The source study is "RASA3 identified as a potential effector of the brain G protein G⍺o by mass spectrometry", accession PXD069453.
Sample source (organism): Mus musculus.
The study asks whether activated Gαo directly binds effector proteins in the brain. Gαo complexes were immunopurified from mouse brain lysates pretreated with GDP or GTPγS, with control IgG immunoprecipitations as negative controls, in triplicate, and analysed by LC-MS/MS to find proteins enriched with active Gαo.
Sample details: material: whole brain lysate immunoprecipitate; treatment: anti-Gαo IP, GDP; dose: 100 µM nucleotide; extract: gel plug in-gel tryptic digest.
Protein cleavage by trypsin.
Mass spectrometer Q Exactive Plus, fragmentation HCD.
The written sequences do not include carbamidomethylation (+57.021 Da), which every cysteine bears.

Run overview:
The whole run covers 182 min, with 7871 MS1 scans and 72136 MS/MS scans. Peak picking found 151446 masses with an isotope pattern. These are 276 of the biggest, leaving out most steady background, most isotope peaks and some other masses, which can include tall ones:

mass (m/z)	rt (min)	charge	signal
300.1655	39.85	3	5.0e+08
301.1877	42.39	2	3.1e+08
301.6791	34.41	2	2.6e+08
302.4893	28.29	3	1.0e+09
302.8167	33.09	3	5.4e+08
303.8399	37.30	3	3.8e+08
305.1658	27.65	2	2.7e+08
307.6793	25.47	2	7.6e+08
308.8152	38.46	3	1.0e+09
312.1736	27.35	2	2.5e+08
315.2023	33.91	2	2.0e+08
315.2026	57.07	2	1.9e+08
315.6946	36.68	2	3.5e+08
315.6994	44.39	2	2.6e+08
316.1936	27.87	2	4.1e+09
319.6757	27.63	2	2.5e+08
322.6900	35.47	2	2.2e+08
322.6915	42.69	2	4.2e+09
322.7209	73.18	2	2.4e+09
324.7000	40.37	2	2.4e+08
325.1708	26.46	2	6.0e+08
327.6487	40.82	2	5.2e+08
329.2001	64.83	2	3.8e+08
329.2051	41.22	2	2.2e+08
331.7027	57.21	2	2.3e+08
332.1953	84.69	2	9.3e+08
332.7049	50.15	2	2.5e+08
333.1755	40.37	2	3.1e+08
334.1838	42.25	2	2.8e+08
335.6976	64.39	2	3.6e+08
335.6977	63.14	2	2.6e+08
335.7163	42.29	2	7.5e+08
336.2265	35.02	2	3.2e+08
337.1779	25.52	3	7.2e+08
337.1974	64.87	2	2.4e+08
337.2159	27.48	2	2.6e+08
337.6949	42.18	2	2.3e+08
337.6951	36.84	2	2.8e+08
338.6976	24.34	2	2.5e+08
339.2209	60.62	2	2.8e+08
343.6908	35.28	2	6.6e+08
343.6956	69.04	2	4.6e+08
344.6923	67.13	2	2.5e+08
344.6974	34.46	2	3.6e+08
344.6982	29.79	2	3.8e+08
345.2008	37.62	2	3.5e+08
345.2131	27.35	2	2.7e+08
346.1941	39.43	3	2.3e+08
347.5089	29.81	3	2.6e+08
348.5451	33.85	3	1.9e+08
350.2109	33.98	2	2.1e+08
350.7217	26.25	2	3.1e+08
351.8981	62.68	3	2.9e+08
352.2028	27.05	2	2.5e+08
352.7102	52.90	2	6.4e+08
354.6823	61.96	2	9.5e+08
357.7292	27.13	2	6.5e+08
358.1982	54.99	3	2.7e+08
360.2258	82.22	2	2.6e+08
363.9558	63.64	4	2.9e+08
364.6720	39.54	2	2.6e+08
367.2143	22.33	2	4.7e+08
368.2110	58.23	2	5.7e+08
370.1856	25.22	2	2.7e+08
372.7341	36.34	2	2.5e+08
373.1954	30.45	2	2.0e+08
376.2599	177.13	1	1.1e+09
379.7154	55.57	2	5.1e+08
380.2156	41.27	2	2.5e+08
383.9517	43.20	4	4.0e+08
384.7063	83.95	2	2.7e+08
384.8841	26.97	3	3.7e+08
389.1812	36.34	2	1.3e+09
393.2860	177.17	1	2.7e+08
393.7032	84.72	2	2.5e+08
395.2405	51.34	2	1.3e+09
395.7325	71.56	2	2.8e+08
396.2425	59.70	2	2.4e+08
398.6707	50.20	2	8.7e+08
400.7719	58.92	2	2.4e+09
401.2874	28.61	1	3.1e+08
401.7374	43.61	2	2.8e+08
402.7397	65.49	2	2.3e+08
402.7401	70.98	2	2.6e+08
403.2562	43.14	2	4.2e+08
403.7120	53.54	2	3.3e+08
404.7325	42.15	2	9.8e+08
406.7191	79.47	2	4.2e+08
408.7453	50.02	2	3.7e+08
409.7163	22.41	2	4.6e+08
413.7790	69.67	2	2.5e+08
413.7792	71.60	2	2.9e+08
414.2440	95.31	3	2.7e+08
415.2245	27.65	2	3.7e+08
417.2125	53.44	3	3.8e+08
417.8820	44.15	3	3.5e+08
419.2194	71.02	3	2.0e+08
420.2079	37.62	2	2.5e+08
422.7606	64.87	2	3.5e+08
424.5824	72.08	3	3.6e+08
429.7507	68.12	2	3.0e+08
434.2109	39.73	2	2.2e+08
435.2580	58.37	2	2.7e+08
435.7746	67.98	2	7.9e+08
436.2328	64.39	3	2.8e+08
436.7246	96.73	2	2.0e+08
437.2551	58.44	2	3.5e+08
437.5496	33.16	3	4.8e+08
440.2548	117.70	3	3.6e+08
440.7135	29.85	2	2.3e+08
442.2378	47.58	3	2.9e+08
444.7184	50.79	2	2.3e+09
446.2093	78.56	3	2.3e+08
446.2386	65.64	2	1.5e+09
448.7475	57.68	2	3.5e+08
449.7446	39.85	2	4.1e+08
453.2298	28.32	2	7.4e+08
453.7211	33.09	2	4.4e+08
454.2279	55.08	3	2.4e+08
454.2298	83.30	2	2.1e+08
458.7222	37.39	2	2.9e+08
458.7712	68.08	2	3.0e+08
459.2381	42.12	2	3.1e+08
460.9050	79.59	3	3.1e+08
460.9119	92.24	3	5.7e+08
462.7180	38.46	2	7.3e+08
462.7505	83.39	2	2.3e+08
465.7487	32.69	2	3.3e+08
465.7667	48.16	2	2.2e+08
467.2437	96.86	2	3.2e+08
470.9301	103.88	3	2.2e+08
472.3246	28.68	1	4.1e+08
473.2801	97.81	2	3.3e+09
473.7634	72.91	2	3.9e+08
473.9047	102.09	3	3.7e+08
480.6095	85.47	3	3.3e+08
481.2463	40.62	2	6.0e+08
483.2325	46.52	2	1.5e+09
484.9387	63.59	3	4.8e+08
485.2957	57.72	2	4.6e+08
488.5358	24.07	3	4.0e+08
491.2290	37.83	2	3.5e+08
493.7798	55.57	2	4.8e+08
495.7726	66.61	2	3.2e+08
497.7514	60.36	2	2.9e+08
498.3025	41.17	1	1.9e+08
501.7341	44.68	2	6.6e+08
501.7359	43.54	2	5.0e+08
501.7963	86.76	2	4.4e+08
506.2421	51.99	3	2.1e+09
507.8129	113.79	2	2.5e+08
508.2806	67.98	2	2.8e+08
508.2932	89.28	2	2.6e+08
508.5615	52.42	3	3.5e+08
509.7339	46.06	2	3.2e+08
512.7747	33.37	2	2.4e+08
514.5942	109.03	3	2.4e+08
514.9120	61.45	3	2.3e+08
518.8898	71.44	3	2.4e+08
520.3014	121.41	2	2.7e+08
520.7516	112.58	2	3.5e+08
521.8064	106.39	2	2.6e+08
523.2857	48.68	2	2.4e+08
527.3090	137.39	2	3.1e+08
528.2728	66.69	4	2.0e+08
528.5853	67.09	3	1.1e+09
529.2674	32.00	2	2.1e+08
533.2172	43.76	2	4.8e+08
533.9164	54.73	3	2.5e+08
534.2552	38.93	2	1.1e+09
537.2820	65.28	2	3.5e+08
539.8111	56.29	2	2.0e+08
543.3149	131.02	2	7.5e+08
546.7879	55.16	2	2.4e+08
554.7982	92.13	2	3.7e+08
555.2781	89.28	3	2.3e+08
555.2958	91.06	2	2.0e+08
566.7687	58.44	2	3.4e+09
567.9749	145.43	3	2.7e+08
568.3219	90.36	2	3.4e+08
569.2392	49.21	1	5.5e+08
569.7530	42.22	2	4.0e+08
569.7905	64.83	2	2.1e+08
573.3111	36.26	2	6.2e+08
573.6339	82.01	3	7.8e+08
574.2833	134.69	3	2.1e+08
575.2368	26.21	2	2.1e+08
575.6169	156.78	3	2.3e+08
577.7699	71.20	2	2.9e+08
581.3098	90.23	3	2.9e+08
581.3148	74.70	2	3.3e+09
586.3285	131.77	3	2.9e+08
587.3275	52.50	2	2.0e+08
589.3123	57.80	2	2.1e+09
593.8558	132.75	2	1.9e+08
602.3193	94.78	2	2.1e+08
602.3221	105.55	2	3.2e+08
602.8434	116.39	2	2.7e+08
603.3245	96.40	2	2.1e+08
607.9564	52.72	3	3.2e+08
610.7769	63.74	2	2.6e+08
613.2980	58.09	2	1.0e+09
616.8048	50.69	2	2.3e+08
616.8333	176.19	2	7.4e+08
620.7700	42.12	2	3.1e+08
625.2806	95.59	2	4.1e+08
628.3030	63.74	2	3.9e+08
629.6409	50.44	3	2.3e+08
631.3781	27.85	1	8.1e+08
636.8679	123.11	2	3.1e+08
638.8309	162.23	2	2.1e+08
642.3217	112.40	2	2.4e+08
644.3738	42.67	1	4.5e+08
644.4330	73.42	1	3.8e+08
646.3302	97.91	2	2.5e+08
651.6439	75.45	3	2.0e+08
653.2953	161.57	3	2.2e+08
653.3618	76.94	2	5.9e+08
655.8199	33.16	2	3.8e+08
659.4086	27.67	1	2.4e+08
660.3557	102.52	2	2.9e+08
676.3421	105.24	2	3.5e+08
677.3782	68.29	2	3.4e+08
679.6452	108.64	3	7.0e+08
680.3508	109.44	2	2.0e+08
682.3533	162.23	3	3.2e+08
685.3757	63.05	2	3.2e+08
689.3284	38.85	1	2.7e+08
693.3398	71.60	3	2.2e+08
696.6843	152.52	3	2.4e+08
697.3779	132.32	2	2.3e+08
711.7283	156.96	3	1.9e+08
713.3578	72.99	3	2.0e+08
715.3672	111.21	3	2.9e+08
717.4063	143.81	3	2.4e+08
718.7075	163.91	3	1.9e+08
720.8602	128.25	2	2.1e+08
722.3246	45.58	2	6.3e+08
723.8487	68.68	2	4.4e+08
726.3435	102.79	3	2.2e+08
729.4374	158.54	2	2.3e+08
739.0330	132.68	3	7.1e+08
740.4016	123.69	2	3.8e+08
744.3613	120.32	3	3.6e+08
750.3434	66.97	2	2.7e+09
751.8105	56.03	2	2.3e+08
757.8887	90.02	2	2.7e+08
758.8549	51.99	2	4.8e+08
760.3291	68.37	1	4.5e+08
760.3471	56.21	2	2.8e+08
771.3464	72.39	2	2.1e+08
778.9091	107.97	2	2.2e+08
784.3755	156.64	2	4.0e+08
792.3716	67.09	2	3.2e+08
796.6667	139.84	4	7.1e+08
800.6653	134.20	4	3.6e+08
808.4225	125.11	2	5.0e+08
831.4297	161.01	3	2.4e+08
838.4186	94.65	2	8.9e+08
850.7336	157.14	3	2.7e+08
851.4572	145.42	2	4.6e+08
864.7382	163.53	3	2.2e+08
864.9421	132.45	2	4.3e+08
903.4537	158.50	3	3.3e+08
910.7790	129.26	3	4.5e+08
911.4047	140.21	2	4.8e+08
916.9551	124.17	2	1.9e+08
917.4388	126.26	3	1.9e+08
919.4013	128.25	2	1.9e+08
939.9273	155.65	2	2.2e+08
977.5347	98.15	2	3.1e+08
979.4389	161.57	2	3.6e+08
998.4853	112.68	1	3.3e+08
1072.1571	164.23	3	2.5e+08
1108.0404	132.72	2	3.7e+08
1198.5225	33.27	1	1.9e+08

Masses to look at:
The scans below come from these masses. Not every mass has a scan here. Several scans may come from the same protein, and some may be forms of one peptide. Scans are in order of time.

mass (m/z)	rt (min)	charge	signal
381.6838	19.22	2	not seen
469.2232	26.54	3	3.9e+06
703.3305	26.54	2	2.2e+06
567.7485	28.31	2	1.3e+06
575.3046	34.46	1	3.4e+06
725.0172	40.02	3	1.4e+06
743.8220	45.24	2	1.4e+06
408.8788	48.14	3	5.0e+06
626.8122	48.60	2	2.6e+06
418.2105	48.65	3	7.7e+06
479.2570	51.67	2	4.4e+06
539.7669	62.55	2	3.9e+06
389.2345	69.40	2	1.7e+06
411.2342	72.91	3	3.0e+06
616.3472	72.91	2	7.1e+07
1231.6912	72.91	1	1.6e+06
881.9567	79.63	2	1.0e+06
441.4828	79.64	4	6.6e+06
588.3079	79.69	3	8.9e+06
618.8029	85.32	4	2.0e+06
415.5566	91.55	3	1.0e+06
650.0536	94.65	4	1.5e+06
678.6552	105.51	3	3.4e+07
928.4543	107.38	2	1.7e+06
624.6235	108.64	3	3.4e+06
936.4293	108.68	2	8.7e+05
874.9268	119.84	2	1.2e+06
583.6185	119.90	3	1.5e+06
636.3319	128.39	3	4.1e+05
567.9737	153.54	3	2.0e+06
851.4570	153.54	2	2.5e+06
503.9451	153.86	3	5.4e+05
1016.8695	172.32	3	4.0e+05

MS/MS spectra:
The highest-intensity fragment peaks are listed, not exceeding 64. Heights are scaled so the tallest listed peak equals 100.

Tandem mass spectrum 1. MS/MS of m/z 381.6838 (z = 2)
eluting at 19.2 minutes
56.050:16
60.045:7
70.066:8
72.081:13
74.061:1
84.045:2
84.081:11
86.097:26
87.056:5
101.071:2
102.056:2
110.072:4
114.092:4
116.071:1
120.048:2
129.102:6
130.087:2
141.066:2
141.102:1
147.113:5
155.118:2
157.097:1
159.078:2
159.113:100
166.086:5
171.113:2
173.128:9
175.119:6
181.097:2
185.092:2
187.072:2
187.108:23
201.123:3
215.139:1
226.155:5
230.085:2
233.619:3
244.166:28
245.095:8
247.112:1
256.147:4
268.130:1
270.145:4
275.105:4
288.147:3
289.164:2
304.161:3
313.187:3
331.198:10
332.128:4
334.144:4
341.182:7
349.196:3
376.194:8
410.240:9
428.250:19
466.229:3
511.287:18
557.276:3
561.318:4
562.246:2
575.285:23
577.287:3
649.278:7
Best candidate: unassigned

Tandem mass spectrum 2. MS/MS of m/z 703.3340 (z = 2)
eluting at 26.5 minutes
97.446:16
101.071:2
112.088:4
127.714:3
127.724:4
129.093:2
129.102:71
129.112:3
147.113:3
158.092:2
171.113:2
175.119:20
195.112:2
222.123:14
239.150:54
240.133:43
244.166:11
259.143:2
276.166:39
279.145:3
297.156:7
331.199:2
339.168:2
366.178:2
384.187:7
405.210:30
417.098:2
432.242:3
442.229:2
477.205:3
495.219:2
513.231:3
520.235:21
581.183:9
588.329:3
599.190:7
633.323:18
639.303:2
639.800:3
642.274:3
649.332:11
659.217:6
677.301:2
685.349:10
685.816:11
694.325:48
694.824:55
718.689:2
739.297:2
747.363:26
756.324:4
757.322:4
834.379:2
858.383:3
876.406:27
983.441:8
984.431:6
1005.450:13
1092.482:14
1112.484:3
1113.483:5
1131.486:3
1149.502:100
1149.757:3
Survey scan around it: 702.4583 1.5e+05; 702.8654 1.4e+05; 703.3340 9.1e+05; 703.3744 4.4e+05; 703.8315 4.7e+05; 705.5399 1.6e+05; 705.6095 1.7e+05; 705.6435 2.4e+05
Best candidate: QKGSEENLDETR
Conf.: 0.99
Next best: none found
Ion assignments: 1149.502 -> y10, 694.824 -> parent-NH3^2, 239.150 -> b2-H2O, 694.325 -> parent-H2O^2, 240.133 -> b2-NH3, 276.166 -> y2, 405.210 -> y3, 876.406 -> y7, 747.363 -> y6, 520.235 -> y4, 175.119 -> y1, 633.323 -> y5, 1092.482 -> y9, 1005.450 -> y8, 983.441 -> b9-H2O, 384.187 -> b4-NH3, 297.156 -> b3-NH3, 984.431 -> b9-NH3, 112.088 -> imm R-NH3, 642.274 -> b6-NH3, 1131.486 -> y10-H2O, 129.112 -> imm R, 513.231 -> b5-NH3, 1112.484 -> b10-H2O, 639.800 -> y11^2+i, 639.303 -> y11^2, 158.092 -> y1-NH3, 101.071 -> a1, 259.143 -> y2-NH3

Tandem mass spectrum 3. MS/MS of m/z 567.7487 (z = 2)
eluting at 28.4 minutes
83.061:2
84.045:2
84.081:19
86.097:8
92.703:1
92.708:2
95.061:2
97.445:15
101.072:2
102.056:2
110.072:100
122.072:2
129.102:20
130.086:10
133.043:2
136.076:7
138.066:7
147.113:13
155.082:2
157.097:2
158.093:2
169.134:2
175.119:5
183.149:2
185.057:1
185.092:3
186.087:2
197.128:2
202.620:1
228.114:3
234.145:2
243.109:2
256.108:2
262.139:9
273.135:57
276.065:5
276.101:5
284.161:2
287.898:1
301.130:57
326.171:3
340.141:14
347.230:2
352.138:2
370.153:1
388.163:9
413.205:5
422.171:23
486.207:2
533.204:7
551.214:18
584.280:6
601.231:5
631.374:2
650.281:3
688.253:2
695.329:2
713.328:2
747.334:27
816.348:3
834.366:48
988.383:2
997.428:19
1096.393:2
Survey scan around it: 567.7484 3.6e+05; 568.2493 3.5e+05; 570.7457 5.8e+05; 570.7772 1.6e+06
Best candidate: HYSPVECDK
Conf.: 0.99
Next best: none found
Ion assignments: 110.072 -> imm H, 301.130 -> b2, 273.135 -> a2, 834.366 -> y7, 747.334 -> y6, 422.171 -> y3, 129.102 -> y1-H2O, 997.428 -> y8, 84.081 -> imm K-NH3, 551.214 -> y4, 147.113 -> y1, 130.086 -> y1-NH3, 388.163 -> b3, 262.139 -> y2, 533.204 -> y4-H2O, 136.076 -> imm Y, 584.280 -> b5, 601.231 -> PVECD internal, 276.065 -> CD internal, 413.205 -> SPVE internal, 185.092 -> SP internal, 816.348 -> y7-H2O, 326.171 -> PVE internal, 650.281 -> y5, 197.128 -> PV internal, 102.056 -> imm E, 84.045 -> imm E-H2O, 284.161 -> SPV internal, 133.043 -> imm C(cam), 713.328 -> b6, 169.134 -> PV-CO internal, 243.109 -> b4^2, 157.097 -> SP-CO internal, 988.383 -> b8, 370.153 -> b3-H2O

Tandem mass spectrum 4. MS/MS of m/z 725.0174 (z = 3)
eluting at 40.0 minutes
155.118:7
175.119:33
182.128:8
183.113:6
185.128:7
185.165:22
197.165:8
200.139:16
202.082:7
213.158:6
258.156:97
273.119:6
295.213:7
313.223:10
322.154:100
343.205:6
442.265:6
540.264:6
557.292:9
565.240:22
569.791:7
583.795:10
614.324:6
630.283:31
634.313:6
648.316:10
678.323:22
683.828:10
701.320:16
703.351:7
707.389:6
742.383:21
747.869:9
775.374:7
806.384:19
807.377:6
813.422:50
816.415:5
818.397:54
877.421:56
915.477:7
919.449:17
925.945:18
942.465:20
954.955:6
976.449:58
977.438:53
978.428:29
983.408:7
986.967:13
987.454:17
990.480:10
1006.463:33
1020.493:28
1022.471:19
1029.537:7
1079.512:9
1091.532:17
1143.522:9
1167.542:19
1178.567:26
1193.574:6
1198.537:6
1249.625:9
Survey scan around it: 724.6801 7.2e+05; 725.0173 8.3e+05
Best candidate: KALEDETKNHEAQIQDM(ox)R isolated at M+1
Conf.: 0.90
Next best: none found
Ion assignments: 322.154 -> y2, 258.156 -> y2-CH4SO, 877.421 -> y7, 813.422 -> y7-CH4SO, 175.119 -> y1, 1006.463 -> y8, 565.240 -> y4, 678.323 -> y5, 742.383 -> y6-CH4SO, 942.465 -> y8-CH4SO, 806.384 -> y6, 1022.471 -> y17^2, 925.945 -> b16^2, 200.139 -> b2, 986.967 -> y16^2, 583.795 -> b10^2, 990.480 -> y17-CH4SO^2, 683.828 -> b12^2, 648.316 -> b11^2, 313.223 -> b3, 747.869 -> b13^2, 1143.522 -> y9, 557.292 -> b5, 182.128 -> b2-H2O, 295.213 -> b3-H2O, 915.477 -> b8, 185.128 -> AL internal, 703.351 -> parent-CH4SO^3, 540.264 -> b5-NH3, 954.955 -> y16-CH4SO^2, 1193.574 -> y10-CH4SO, 614.324 -> y5-CH4SO, 442.265 -> b4, 183.113 -> b2-NH3

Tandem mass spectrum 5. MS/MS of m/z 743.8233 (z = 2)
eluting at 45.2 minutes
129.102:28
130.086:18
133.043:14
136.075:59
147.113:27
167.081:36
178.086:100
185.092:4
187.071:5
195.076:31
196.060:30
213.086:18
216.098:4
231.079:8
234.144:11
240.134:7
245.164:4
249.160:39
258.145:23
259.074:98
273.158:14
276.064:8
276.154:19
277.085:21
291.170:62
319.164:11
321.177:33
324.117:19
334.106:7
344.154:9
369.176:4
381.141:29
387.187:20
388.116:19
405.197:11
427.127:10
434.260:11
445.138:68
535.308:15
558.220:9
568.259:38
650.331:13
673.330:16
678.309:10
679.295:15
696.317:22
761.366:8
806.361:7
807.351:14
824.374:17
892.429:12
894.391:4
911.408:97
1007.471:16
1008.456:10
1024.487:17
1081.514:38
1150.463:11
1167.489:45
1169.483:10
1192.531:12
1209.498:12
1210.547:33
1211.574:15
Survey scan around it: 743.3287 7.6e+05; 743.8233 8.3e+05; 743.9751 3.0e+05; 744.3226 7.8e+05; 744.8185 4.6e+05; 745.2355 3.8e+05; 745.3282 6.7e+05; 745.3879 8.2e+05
Best candidate: EM(ox)EGLSQQYEEK
Conf.: 0.99
Next best: none found
Ion assignments: 259.074 -> b2-H2O, 911.408 -> y7, 445.138 -> b4-H2O, 136.075 -> imm Y, 568.259 -> y4, 1081.514 -> y9, 1210.547 -> y10, 129.102 -> y1-H2O, 147.113 -> y1, 258.145 -> y2-H2O, 696.317 -> y5, 277.085 -> b2, 387.187 -> y3-H2O, 388.116 -> b3-H2O, 276.154 -> y2, 213.086 -> b2-CH4SO, 130.086 -> y1-NH3, 824.374 -> y6, 1024.487 -> y8, 1007.471 -> y8-NH3, 679.295 -> y11^2, 807.351 -> y6-NH3, 1192.531 -> y10-H2O, 405.197 -> y3, 678.309 -> y5-H2O, 344.154 -> SQQ internal, 558.220 -> b5-H2O, 806.361 -> y6-H2O, 334.106 -> M(ox)EG internal, 187.071 -> EG internal, 216.098 -> SQ internal

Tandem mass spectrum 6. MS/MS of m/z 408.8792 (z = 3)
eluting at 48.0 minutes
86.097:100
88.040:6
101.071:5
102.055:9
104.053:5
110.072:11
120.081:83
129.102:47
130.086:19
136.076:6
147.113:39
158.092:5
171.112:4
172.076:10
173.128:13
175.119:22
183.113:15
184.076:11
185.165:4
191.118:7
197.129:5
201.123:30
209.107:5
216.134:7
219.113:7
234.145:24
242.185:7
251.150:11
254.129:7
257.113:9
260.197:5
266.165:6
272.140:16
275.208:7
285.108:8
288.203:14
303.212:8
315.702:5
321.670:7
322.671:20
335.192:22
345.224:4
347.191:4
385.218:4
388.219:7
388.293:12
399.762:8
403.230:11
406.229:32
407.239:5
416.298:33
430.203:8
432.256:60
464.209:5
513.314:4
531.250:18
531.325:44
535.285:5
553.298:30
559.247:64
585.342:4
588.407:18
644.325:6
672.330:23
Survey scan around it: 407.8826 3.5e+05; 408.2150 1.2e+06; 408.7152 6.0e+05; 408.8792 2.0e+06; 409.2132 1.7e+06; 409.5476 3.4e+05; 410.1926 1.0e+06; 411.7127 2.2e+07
Best candidate: ASRDEIFATSK
Conf.: 0.99
Next best: none found
Ion assignments: 86.097 -> imm L/I, 120.081 -> imm F, 559.247 -> b5, 129.102 -> y1-H2O, 147.113 -> y1, 406.229 -> y4, 553.298 -> y5, 234.145 -> y2, 672.330 -> b6, 335.192 -> y3, 130.086 -> y1-NH3, 531.250 -> b10-NH3^2, 102.055 -> imm E, 430.203 -> b4, 388.219 -> y4-H2O, 216.134 -> y2-H2O, 191.118 -> FA-CO internal, 219.113 -> FA internal, 88.040 -> imm D, 158.092 -> b3^2, 535.285 -> y5-H2O

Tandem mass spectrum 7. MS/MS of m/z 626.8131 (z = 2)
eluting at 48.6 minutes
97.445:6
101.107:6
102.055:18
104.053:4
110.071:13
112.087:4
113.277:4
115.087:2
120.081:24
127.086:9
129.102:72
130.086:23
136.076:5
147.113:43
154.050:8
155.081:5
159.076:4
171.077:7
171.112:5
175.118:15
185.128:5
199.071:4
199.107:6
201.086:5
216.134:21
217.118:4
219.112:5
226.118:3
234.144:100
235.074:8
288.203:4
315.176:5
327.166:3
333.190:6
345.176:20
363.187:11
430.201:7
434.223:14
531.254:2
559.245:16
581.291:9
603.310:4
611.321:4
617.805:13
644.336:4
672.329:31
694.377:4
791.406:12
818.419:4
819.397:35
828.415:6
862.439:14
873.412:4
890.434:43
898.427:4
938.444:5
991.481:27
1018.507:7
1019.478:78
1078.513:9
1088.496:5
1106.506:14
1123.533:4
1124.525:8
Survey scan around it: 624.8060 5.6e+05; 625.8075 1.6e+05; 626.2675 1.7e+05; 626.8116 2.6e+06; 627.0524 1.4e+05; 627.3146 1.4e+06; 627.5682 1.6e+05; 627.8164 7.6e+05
Against scan 6, this peptide measures about 28.00 Da heavier. The peaks in common include scan 6's b4, b5, b6, y1 and y2. Shifted by that mass: that scan's y3 to 363.187, y4 to 434.223, y5 to 581.291.
Best candidate: ASRDEIFAT(fo)SK
Conf.: 0.90
Next best: none found
Ion assignments: 234.144 -> y2, 1019.478 -> b9, 129.102 -> y1-H2O, 147.113 -> y1, 890.434 -> b8, 819.397 -> b7, 672.329 -> b6, 991.481 -> a9, 120.081 -> imm F, 130.086 -> y1-NH3, 216.134 -> y2-H2O, 345.176 -> y3-H2O, 102.055 -> imm E, 559.245 -> b5, 434.223 -> y4, 862.439 -> a8, 1106.506 -> b10, 617.805 -> parent-H2O^2, 791.406 -> a7, 363.187 -> y3, 1078.513 -> a10, 581.291 -> y5, 430.201 -> b4, 101.107 -> imm K, 201.086 -> AT(fo) internal, 315.176 -> b3, 1088.496 -> b10-H2O, 938.444 -> y8, 219.112 -> FA internal, 217.118 -> y2-NH3, 112.087 -> imm R-NH3, 644.336 -> a6, 873.412 -> b8-NH3, 694.377 -> y6, 159.076 -> b2, 531.254 -> a5

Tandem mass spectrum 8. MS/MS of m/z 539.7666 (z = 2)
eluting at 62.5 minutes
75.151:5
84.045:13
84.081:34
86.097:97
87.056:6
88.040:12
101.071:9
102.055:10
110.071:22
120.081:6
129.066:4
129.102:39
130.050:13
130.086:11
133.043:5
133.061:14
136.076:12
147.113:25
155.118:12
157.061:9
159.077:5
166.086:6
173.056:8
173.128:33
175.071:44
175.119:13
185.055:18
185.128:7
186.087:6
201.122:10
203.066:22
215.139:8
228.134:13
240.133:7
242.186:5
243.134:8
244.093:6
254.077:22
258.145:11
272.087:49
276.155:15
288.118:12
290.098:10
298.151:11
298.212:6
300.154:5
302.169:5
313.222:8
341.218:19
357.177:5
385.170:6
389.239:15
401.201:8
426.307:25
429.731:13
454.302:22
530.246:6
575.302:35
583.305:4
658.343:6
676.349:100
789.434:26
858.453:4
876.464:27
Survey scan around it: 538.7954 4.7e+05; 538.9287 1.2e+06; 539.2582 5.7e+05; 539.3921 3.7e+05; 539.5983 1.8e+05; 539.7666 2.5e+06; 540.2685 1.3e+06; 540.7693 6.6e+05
Best candidate: DSSITGELEK
Conf.: 0.99
Next best: none found
Ion assignments: 676.349 -> y6, 86.097 -> imm L/I, 272.087 -> b3-H2O, 175.071 -> a2, 129.102 -> y1-H2O, 575.302 -> y5, 84.081 -> imm K-NH3, 173.128 -> SI-CO internal, 876.464 -> y8, 789.434 -> y7, 147.113 -> y1, 203.066 -> b2, 185.055 -> b2-H2O, 389.239 -> y3, 276.155 -> y2, 429.731 -> y8-H2O^2, 84.045 -> imm E-H2O, 288.118 -> TGE internal, 88.040 -> a1, 130.086 -> y1-NH3, 258.145 -> y2-H2O, 201.122 -> SI internal, 290.098 -> b3, 102.055 -> imm E, 215.139 -> IT internal, 401.201 -> ITGE internal, 243.134 -> EL internal, 385.170 -> b4-H2O, 658.343 -> y6-H2O, 159.077 -> TG internal, 302.169 -> SIT internal, 300.154 -> GEL internal, 858.453 -> y8-H2O

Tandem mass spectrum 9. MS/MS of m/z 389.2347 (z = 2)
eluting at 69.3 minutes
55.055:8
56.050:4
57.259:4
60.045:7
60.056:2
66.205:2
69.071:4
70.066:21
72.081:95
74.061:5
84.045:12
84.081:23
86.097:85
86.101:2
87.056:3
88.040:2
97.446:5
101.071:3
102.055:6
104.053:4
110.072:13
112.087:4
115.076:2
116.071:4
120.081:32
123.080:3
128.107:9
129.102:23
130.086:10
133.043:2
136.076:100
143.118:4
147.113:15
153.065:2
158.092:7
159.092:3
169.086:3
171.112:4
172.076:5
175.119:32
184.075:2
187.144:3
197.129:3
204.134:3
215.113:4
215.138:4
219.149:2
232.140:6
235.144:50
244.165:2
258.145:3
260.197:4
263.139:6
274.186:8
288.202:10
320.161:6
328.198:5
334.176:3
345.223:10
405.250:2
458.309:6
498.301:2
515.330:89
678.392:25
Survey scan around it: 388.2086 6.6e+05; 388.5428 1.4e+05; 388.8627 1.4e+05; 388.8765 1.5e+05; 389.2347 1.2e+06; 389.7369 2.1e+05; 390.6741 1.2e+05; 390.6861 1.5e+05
Best candidate: VYGLIGR
Conf.: 0.99
Next best: none found
Ion assignments: 136.076 -> imm Y, 72.081 -> imm V, 515.330 -> y5, 86.097 -> imm L/I, 235.144 -> a2, 175.119 -> y1, 678.392 -> y6, 345.223 -> y3, 158.092 -> y1-NH3, 232.140 -> y2, 263.139 -> b2, 320.161 -> b3, 458.309 -> y4, 328.198 -> y3-NH3, 112.087 -> imm R-NH3, 143.118 -> GL-CO internal, 171.112 -> GL internal, 215.113 -> y2-NH3, 334.176 -> YGL internal, 498.301 -> y5-NH3

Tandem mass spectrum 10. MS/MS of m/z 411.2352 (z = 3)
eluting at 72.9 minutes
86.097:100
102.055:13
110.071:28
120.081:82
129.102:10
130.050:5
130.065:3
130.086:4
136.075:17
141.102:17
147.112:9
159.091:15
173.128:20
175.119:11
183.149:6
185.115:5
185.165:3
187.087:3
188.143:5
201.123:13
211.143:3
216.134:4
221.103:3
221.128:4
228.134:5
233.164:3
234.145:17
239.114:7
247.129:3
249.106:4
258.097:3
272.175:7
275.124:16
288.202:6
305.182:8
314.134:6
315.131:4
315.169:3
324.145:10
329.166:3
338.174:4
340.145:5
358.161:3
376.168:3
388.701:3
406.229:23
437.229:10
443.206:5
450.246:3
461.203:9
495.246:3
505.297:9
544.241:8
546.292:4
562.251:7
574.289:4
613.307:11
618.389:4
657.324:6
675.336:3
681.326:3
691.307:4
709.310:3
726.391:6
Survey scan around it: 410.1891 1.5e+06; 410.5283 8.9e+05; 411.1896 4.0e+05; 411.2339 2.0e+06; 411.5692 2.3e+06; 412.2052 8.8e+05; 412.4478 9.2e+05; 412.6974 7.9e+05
Best candidate: SLVQGELVTASK
Conf.: 0.99
Next best: none found
Ion assignments: 86.097 -> imm L/I, 406.229 -> y4, 173.128 -> a2, 234.145 -> y2, 102.055 -> imm E, 201.123 -> b2, 129.102 -> y1-H2O, 505.297 -> y5, 147.112 -> y1, 305.182 -> y3, 130.086 -> y1-NH3, 315.131 -> QGE internal, 216.134 -> y2-H2O

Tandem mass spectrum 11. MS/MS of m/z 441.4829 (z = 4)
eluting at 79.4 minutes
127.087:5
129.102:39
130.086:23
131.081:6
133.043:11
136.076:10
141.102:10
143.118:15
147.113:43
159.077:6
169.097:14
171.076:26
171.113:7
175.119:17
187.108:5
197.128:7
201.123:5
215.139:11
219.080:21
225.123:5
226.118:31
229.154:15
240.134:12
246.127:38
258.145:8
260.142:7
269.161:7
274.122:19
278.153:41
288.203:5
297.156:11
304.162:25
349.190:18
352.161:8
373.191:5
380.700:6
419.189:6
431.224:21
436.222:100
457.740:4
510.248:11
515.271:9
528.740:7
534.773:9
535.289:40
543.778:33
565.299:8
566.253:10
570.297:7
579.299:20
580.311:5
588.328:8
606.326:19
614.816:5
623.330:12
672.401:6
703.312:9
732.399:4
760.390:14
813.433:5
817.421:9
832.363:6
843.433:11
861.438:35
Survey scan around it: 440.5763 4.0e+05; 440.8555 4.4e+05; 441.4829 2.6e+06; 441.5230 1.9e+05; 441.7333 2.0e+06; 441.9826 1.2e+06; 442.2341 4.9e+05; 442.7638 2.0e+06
Best candidate: CIVHIHTPAGAAVSAMK
Conf.: 0.99
Next best: none found
Ion assignments: 436.222 -> y4, 147.113 -> y1, 278.153 -> y2, 535.289 -> y5, 129.102 -> y1-H2O, 246.127 -> a2, 861.438 -> b7, 543.778 -> b10^2, 226.118 -> PAG internal, 130.086 -> y1-NH3, 431.224 -> b7^2, 579.299 -> b11^2, 606.326 -> y6, 274.122 -> b2, 349.190 -> y3, 143.118 -> AV-CO internal, 169.097 -> PA internal, 760.390 -> b6, 623.330 -> b5, 240.134 -> AVS-H2O internal, 297.156 -> PAGA internal, 133.043 -> a1, 843.433 -> b7-H2O, 510.248 -> b4, 141.102 -> PA-CO internal, 534.773 -> b10-H2O^2, 515.271 -> b9^2, 258.145 -> AVS internal, 570.297 -> b11-H2O^2, 171.113 -> AV internal, 260.142 -> y2-H2O, 131.081 -> SA-CO internal, 380.700 -> b6^2, 159.077 -> SA internal, 373.191 -> b3, 614.816 -> b12^2, 187.108 -> VS internal, 732.399 -> a6

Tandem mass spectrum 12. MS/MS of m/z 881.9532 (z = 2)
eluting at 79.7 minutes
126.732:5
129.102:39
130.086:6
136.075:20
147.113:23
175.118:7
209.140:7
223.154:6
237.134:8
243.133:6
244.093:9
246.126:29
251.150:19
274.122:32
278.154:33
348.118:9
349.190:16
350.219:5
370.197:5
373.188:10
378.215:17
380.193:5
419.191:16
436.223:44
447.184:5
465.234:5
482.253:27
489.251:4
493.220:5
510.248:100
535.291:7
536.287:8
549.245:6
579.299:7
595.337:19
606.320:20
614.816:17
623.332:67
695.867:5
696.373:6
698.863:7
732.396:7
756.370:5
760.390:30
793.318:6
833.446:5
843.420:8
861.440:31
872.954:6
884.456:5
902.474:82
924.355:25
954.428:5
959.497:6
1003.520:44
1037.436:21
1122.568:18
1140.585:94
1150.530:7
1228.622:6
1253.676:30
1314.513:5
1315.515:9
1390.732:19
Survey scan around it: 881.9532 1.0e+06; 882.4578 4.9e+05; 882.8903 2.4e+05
Same neutral mass as scan 11, in a different charge state and at about the same time. The peaks in common include that scan's b11^2, b12^2, y1, y2, y3, y4, y5 and y6.
Best candidate: CIVHIHTPAGAAVSAMK
Conf.: 0.90
Next best: none found
Ion assignments: 510.248 -> b4, 1140.585 -> y12, 902.474 -> y10, 623.332 -> b5, 1003.520 -> y11, 436.223 -> y4, 129.102 -> y1-H2O, 278.154 -> y2, 274.122 -> b2, 861.440 -> b7, 760.390 -> b6, 1253.676 -> y13, 246.126 -> a2, 482.253 -> a4, 147.113 -> y1, 606.320 -> y6, 1390.732 -> y14, 251.150 -> HI internal, 595.337 -> a5, 1122.568 -> y12-H2O, 614.816 -> b12^2, 419.191 -> y4-NH3, 349.190 -> y3, 373.188 -> b3, 237.134 -> VH internal, 843.420 -> b7-H2O, 698.863 -> b14-H2O^2, 535.291 -> y5, 579.299 -> b11^2, 732.396 -> a6, 209.140 -> VH-CO internal, 696.373 -> y14^2+i, 1228.622 -> b12, 223.154 -> HI-CO internal, 130.086 -> y1-NH3, 872.954 -> parent-H2O^2, 884.456 -> y10-H2O, 350.219 -> IVH internal, 833.446 -> a7, 695.867 -> y14^2

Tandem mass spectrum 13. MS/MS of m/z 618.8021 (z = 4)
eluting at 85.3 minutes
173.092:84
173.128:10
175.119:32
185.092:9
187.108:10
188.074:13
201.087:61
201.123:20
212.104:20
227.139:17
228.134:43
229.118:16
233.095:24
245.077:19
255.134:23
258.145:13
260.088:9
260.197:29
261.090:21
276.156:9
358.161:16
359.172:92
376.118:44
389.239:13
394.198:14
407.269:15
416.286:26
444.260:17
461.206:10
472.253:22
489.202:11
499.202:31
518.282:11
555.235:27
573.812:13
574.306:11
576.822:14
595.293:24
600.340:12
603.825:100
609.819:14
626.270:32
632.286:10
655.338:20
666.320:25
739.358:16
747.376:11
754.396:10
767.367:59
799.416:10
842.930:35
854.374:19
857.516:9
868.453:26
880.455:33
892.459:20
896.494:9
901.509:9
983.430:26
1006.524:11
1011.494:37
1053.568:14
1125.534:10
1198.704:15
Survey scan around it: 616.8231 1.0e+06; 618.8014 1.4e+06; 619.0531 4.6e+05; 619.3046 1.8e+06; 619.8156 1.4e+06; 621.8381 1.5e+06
Best candidate: AEMEDLVSSKDDVGKNVHELEK
Conf.: 0.99
Next best: none found
Ion assignments: 173.092 -> a2, 201.087 -> b2, 376.118 -> MED internal, 842.930 -> y15^2, 868.453 -> y7, 892.459 -> y16^2, 655.338 -> y5, 358.161 -> EDL internal, 1053.568 -> y9, 576.822 -> y10^2, 389.239 -> y3, 258.145 -> y2-H2O, 747.376 -> y13-NH3^2, 1006.524 -> y18^2, 489.202 -> MEDL internal, 518.282 -> y4, 799.416 -> y14^2, 276.156 -> y2

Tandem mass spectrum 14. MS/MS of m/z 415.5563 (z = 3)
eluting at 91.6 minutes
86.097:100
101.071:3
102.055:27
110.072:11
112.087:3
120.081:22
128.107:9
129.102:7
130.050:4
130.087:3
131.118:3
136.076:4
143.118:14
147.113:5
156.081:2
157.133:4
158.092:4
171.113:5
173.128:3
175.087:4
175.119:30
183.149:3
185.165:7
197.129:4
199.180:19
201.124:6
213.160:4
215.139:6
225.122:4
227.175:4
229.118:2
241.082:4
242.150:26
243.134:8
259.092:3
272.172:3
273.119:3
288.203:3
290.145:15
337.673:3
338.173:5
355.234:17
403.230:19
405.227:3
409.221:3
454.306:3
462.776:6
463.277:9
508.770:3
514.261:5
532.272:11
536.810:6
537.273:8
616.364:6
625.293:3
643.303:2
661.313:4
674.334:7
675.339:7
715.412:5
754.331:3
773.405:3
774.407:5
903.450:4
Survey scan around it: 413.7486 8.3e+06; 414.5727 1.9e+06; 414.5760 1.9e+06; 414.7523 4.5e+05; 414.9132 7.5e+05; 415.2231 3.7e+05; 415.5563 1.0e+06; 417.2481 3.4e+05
Best candidate: IQLVEEELDR isolated at M+1
Conf.: 0.90
Next best: none found
Ion assignments: 86.097 -> imm L/I, 175.119 -> y1, 102.055 -> imm E, 242.150 -> b2, 403.230 -> y3, 355.234 -> b3, 290.145 -> y2, 532.272 -> y4, 243.134 -> EL internal, 185.165 -> LV-CO internal, 215.139 -> EL-CO internal, 201.124 -> VE-CO internal, 514.261 -> y4-H2O, 158.092 -> y1-NH3, 241.082 -> EE-H2O internal, 213.160 -> LV internal, 661.313 -> y5, 225.122 -> b2-NH3, 454.306 -> b4, 409.221 -> parent-H2O^3, 273.119 -> y2-NH3, 112.087 -> imm R-NH3, 259.092 -> EE internal, 101.071 -> imm Q, 643.303 -> y5-H2O, 229.118 -> VE internal

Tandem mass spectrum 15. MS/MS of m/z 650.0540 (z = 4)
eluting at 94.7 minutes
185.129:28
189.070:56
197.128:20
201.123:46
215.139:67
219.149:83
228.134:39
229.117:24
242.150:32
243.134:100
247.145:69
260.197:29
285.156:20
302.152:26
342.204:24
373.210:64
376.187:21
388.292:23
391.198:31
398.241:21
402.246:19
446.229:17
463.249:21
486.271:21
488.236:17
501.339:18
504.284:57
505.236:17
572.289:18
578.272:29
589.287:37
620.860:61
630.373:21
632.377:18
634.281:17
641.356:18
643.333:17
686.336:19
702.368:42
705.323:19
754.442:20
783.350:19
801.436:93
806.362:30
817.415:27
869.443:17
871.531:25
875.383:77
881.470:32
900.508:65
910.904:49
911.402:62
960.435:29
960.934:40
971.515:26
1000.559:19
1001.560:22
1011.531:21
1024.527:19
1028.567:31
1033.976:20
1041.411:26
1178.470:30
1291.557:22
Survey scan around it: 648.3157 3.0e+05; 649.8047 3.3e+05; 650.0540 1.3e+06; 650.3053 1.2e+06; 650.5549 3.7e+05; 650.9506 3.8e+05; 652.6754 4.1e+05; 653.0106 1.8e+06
Best candidate: GMLEVFVAPSHHLHCSTDDQSTK isolated at M+1
Conf.: 0.99
Next best: none found
Ion assignments: 875.383 -> y15^2, 911.402 -> y16^2+i, 189.070 -> b2, 910.904 -> y16^2, 960.934 -> y17^2+i, 1178.470 -> y10, 960.435 -> y17^2, 578.272 -> y5, 302.152 -> b3, 1041.411 -> y9, 1291.557 -> y11, 463.249 -> y4, 1033.976 -> y18^2, 783.350 -> y13^2, 446.229 -> y4-NH3

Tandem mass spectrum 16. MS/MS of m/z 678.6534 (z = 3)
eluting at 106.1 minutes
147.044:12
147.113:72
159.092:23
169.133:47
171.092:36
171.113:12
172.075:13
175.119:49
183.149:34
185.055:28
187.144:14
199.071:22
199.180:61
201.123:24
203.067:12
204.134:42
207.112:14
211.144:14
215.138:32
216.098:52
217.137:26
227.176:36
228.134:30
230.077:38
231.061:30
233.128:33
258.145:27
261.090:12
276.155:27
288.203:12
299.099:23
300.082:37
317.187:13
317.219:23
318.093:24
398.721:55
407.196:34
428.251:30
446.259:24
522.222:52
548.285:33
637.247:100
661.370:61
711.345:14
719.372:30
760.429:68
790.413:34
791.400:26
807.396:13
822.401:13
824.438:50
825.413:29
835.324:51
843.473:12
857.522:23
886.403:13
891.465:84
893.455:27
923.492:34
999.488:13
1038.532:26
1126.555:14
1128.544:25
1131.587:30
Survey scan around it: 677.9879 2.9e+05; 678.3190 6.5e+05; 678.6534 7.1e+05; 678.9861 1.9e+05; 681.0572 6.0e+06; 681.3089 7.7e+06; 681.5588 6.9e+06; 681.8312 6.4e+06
Best candidate: MEEEERLAEQQRAEER isolated at M+1
Conf.: 0.20
Next best: GPAETELPEDPSM(ox)MGRLGK isolated at M+3 (0.15)
Another sequence also explains some of the peaks.
Ion assignments, taking the likeliest candidate: 175.119 -> y1, 822.401 -> y13^2, 261.090 -> b2

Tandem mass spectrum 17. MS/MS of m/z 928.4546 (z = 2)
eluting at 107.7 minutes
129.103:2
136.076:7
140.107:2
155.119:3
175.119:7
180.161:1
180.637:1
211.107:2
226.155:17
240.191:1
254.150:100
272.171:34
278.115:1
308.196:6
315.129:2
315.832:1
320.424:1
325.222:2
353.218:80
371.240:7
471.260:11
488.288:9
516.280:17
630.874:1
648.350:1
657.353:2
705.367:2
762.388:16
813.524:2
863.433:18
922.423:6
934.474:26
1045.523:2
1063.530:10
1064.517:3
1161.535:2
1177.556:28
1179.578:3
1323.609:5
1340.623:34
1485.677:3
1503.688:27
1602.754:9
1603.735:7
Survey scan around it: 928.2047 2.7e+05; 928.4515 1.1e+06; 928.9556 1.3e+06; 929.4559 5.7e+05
Best candidate: (+26)-INVYYNEATGGNYVPR
Conf.: 0.90
Next best: none found
Ion assignments: 254.150 -> b2, 353.218 -> b3, 272.171 -> y2, 1340.623 -> y12, 1177.556 -> y11, 1503.688 -> y13, 934.474 -> y9, 863.433 -> y8, 226.155 -> a2, 516.280 -> b4, 762.388 -> y7, 488.288 -> a4, 1602.754 -> y14, 371.240 -> y3, 175.119 -> y1, 136.076 -> imm Y, 922.423 -> b7, 325.222 -> a3, 705.367 -> y6, 315.129 -> NEA internal, 140.107 -> b1, 648.350 -> y5, 278.115 -> YN internal

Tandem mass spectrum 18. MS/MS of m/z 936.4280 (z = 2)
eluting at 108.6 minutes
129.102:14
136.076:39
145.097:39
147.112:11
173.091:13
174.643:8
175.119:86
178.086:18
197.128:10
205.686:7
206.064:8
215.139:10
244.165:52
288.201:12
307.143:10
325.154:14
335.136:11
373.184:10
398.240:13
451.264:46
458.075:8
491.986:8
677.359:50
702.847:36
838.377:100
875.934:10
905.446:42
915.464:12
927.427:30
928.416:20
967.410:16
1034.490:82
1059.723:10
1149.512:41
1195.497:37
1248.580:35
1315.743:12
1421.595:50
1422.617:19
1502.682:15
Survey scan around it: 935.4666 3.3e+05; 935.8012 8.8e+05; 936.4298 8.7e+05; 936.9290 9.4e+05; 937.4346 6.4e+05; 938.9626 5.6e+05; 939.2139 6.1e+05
Best candidate: (ac)-YFDRVDENNPEYLR
Conf.: 0.85
Next best: none found
Ion assignments: 838.377 -> b6, 175.119 -> y1, 1034.490 -> y8, 677.359 -> y5, 1421.595 -> b11, 451.264 -> y3, 905.446 -> y7, 1149.512 -> y9, 136.076 -> imm Y, 1195.497 -> b9, 702.847 -> y11^2, 1248.580 -> y10, 927.427 -> parent-H2O^2, 178.086 -> a1, 967.410 -> b7, 1502.682 -> y12-NH3, 325.154 -> a2, 288.201 -> y2, 335.136 -> b2-H2O

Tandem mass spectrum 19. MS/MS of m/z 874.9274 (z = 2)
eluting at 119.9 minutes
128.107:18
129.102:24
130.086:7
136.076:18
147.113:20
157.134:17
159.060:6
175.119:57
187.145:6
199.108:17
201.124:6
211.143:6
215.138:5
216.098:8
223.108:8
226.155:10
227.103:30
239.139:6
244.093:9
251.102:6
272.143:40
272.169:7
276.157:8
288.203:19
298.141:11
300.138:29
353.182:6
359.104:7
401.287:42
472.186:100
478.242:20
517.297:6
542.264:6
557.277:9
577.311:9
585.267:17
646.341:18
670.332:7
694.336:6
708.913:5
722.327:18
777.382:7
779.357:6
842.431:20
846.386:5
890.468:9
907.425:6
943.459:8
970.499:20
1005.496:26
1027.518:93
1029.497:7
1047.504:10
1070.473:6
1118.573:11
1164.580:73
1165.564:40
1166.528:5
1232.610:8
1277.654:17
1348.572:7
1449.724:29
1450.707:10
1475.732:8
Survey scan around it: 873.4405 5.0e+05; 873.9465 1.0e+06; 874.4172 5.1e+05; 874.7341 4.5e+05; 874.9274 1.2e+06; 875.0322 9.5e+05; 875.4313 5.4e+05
Best candidate: (+26)-ICGDIHGQYYDLLR
Conf.: 0.90
Next best: none found
Ion assignments: 472.186 -> b4, 1027.518 -> y8, 1164.580 -> y9, 175.119 -> y1, 401.287 -> y3, 272.143 -> a2, 300.138 -> b2, 1449.724 -> y12, 970.499 -> y7, 842.431 -> y6, 288.203 -> y2, 722.327 -> b6, 136.076 -> imm Y, 585.267 -> b5, 1277.654 -> y10, 557.277 -> a5, 1348.572 -> b11, 1070.473 -> b9, 779.357 -> b7, 694.336 -> a6

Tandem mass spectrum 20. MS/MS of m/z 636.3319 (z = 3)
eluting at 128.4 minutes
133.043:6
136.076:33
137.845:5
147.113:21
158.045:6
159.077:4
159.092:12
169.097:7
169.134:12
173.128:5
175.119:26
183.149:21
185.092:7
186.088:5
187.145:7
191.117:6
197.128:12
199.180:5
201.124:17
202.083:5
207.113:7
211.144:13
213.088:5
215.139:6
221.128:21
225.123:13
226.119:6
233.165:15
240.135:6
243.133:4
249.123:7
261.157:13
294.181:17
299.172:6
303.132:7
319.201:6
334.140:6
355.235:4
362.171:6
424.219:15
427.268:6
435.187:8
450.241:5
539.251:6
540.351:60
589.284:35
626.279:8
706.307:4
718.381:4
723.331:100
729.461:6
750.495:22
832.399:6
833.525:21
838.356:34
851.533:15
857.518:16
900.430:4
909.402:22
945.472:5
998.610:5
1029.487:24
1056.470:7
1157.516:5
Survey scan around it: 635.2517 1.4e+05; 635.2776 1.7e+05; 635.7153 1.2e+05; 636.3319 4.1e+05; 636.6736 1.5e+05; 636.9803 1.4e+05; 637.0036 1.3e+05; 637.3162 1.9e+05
Best candidate: KQGLLPLTFADPSDYNK
Conf.: 0.90
Next best: none found
Ion assignments: 723.331 -> y6, 540.351 -> b5, 838.356 -> y7, 136.076 -> imm Y, 909.402 -> y8, 750.495 -> b7, 221.128 -> TF-CO internal, 833.525 -> b8-H2O, 147.113 -> y1, 183.149 -> LP-CO internal, 851.533 -> b8, 424.219 -> y3, 261.157 -> y2, 211.144 -> LP internal, 197.128 -> LT-H2O internal, 435.187 -> TFAD internal, 626.279 -> y5, 249.123 -> TF internal, 185.092 -> PS internal, 1056.470 -> y9, 187.145 -> LT-CO internal, 427.268 -> b4, 215.139 -> LT internal, 334.140 -> FAD internal, 362.171 -> y6^2, 299.172 -> QGL internal, 319.201 -> b6^2, 240.135 -> b2-NH3, 539.251 -> y4, 213.088 -> DP internal, 186.088 -> QG internal, 998.610 -> b9, 1157.516 -> y10, 706.307 -> y6-NH3

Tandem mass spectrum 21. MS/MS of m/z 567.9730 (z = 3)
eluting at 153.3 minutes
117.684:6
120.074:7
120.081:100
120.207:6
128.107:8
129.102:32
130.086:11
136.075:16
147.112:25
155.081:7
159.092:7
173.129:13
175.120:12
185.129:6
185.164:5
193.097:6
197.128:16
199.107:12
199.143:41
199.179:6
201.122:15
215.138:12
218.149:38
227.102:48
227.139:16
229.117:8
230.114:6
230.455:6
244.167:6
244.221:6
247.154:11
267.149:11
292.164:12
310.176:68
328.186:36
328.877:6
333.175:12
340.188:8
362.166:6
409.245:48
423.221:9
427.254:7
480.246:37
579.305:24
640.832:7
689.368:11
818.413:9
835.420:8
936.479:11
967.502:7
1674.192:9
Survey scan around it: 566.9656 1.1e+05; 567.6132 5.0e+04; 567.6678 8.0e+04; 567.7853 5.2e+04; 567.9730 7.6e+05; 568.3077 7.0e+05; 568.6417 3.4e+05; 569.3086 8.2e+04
Best candidate: (ac)-ALTVPELTQQVFDAK
Conf.: 0.90
Next best: none found
Ion assignments: 120.081 -> imm F, 310.176 -> b3-H2O, 409.245 -> b4-H2O, 227.102 -> PE internal, 199.143 -> a2, 218.149 -> y2, 480.246 -> y4, 328.186 -> b3, 129.102 -> y1-H2O, 147.112 -> y1, 579.305 -> y5, 197.128 -> VP internal, 227.139 -> b2, 201.122 -> y2-NH3, 199.107 -> PE-CO internal, 333.175 -> y3, 215.138 -> LT internal, 130.086 -> y1-NH3, 689.368 -> y6-H2O, 936.479 -> y8, 818.413 -> y7-NH3, 340.188 -> PEL internal, 835.420 -> y7, 427.254 -> b4, 230.114 -> TQ internal

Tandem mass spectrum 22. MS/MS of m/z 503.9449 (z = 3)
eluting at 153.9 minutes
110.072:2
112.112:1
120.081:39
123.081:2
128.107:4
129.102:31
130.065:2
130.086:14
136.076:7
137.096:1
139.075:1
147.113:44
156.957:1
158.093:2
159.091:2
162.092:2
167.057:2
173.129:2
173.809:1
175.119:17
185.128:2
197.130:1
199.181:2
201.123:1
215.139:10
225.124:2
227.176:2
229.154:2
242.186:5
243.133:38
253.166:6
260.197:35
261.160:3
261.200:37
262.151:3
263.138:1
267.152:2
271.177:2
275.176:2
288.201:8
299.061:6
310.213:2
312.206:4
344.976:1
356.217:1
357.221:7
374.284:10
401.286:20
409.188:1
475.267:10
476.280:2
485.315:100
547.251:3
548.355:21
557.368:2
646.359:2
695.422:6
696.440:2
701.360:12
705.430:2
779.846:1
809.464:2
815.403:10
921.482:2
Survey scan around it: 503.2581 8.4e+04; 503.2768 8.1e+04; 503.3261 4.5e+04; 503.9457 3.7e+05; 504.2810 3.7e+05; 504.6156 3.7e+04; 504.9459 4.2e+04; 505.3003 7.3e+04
Best candidate: (ac)-IRYPENFFLLR
Conf.: 0.50
Next best: none found
Ion assignments: 120.081 -> imm F, 548.355 -> y4, 401.286 -> y3, 175.119 -> y1, 701.360 -> b5, 475.267 -> b3, 815.403 -> b6, 288.201 -> y2, 136.076 -> imm Y, 695.422 -> y5, 128.107 -> a1, 809.464 -> y6, 271.177 -> y2-NH3, 158.093 -> y1-NH3, 921.482 -> y7-NH3, 409.188 -> NFF internal

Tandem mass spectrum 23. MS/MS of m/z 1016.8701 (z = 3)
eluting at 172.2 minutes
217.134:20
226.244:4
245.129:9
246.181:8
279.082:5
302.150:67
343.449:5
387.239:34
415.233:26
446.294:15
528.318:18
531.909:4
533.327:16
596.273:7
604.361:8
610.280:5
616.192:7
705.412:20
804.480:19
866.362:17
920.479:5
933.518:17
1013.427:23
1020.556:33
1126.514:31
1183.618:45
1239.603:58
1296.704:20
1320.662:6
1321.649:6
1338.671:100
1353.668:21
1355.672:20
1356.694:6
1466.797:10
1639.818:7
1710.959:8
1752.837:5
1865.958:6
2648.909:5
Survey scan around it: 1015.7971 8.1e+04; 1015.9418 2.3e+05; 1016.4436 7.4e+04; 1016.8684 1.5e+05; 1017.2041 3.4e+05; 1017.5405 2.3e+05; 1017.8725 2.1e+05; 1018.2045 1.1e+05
Best candidate: (ac)-VNSEQEHFLIVPFGLLYSEVTASSLVK
Conf.: 0.75
Next best: none found
Ion assignments: 1338.671 -> b11, 302.150 -> PFG internal, 1239.603 -> b10, 1183.618 -> y11, 1020.556 -> y10, 1126.514 -> b9, 415.233 -> PFGL internal, 1013.427 -> b8, 217.134 -> PF-CO internal, 1296.704 -> y12, 705.412 -> y7, 804.480 -> y8, 528.318 -> PFGLL internal, 933.518 -> y9, 866.362 -> b7, 533.327 -> y5, 446.294 -> y4, 1466.797 -> y14, 245.129 -> PF internal, 246.181 -> y2, 604.361 -> y6, 1639.818 -> b14, 1320.662 -> b11-H2O, 1865.958 -> b16, 1321.649 -> b11-NH3

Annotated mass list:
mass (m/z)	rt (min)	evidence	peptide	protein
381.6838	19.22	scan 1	unlabelled	-
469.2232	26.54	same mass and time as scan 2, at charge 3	QKGSEENLDETR	Add1
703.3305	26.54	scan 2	QKGSEENLDETR	Add1
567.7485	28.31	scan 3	HYSPVECDK	Dlg2
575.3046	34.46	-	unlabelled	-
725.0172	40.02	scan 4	KALEDETKNHEAQIQDM(ox)R isolated at M+1	Myh10
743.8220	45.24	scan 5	EM(ox)EGLSQQYEEK	Myh11
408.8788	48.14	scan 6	ASRDEIFATSK	Myh11
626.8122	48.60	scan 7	ASRDEIFAT(fo)SK	Myh11
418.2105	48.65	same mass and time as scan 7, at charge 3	ASRDEIFAT(fo)SK	Myh11
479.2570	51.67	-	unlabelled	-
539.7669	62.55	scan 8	DSSITGELEK	Myh11
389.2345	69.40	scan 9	VYGLIGR	Mink1
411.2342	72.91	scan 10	SLVQGELVTASK	Add1
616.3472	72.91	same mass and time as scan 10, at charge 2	SLVQGELVTASK	Add1
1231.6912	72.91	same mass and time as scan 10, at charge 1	SLVQGELVTASK	Add1
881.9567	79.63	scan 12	CIVHIHTPAGAAVSAMK	Add1
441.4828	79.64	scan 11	CIVHIHTPAGAAVSAMK	Add1
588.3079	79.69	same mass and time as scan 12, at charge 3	CIVHIHTPAGAAVSAMK	Add1
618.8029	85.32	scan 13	AEMEDLVSSKDDVGKNVHELEK	Myh11
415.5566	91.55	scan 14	IQLVEEELDR isolated at M+1	Tpm1 (or a close relative)
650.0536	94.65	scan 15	GMLEVFVAPSHHLHCSTDDQSTK isolated at M+1	Dapk1
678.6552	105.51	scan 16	MEEEERLAEQQRAEER isolated at M+1 (only a guess)	-
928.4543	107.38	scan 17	(+26)-INVYYNEATGGNYVPR	Tubb4a
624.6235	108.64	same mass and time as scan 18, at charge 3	(ac)-YFDRVDENNPEYLR	Add1
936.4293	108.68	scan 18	(ac)-YFDRVDENNPEYLR	Add1
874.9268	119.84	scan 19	(+26)-ICGDIHGQYYDLLR	Ppp1ca (or a close relative)
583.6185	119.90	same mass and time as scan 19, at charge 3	(+26)-ICGDIHGQYYDLLR	Ppp1ca (or a close relative)
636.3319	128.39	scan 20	KQGLLPLTFADPSDYNK	Aco2
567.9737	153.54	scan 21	(ac)-ALTVPELTQQVFDAK	Tubb5
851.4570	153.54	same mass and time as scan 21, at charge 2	(ac)-ALTVPELTQQVFDAK	Tubb5
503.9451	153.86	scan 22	(ac)-IRYPENFFLLR (only a guess)	Ppp1ca, if the peptide is right
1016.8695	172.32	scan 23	(ac)-VNSEQEHFLIVPFGLLYSEVTASSLVK (uncertain)	Add1, if the peptide is right

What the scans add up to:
- Scans 2, 10, 11, 12 and 18: 4 peptides of Alpha-adducin (Add1, Q9QYC0). These scans cover residues 24-37, 236-252, 532-543 and 583-594 of its 735 residues. Scan 23 may belong here too.
- Scans 5, 6, 7, 8 and 13: 4 peptides of Myosin-11 (Myh11, O08638). These scans cover residues 207-216, 1400-1411, 1511-1532 and 1666-1676 of its 1972 residues.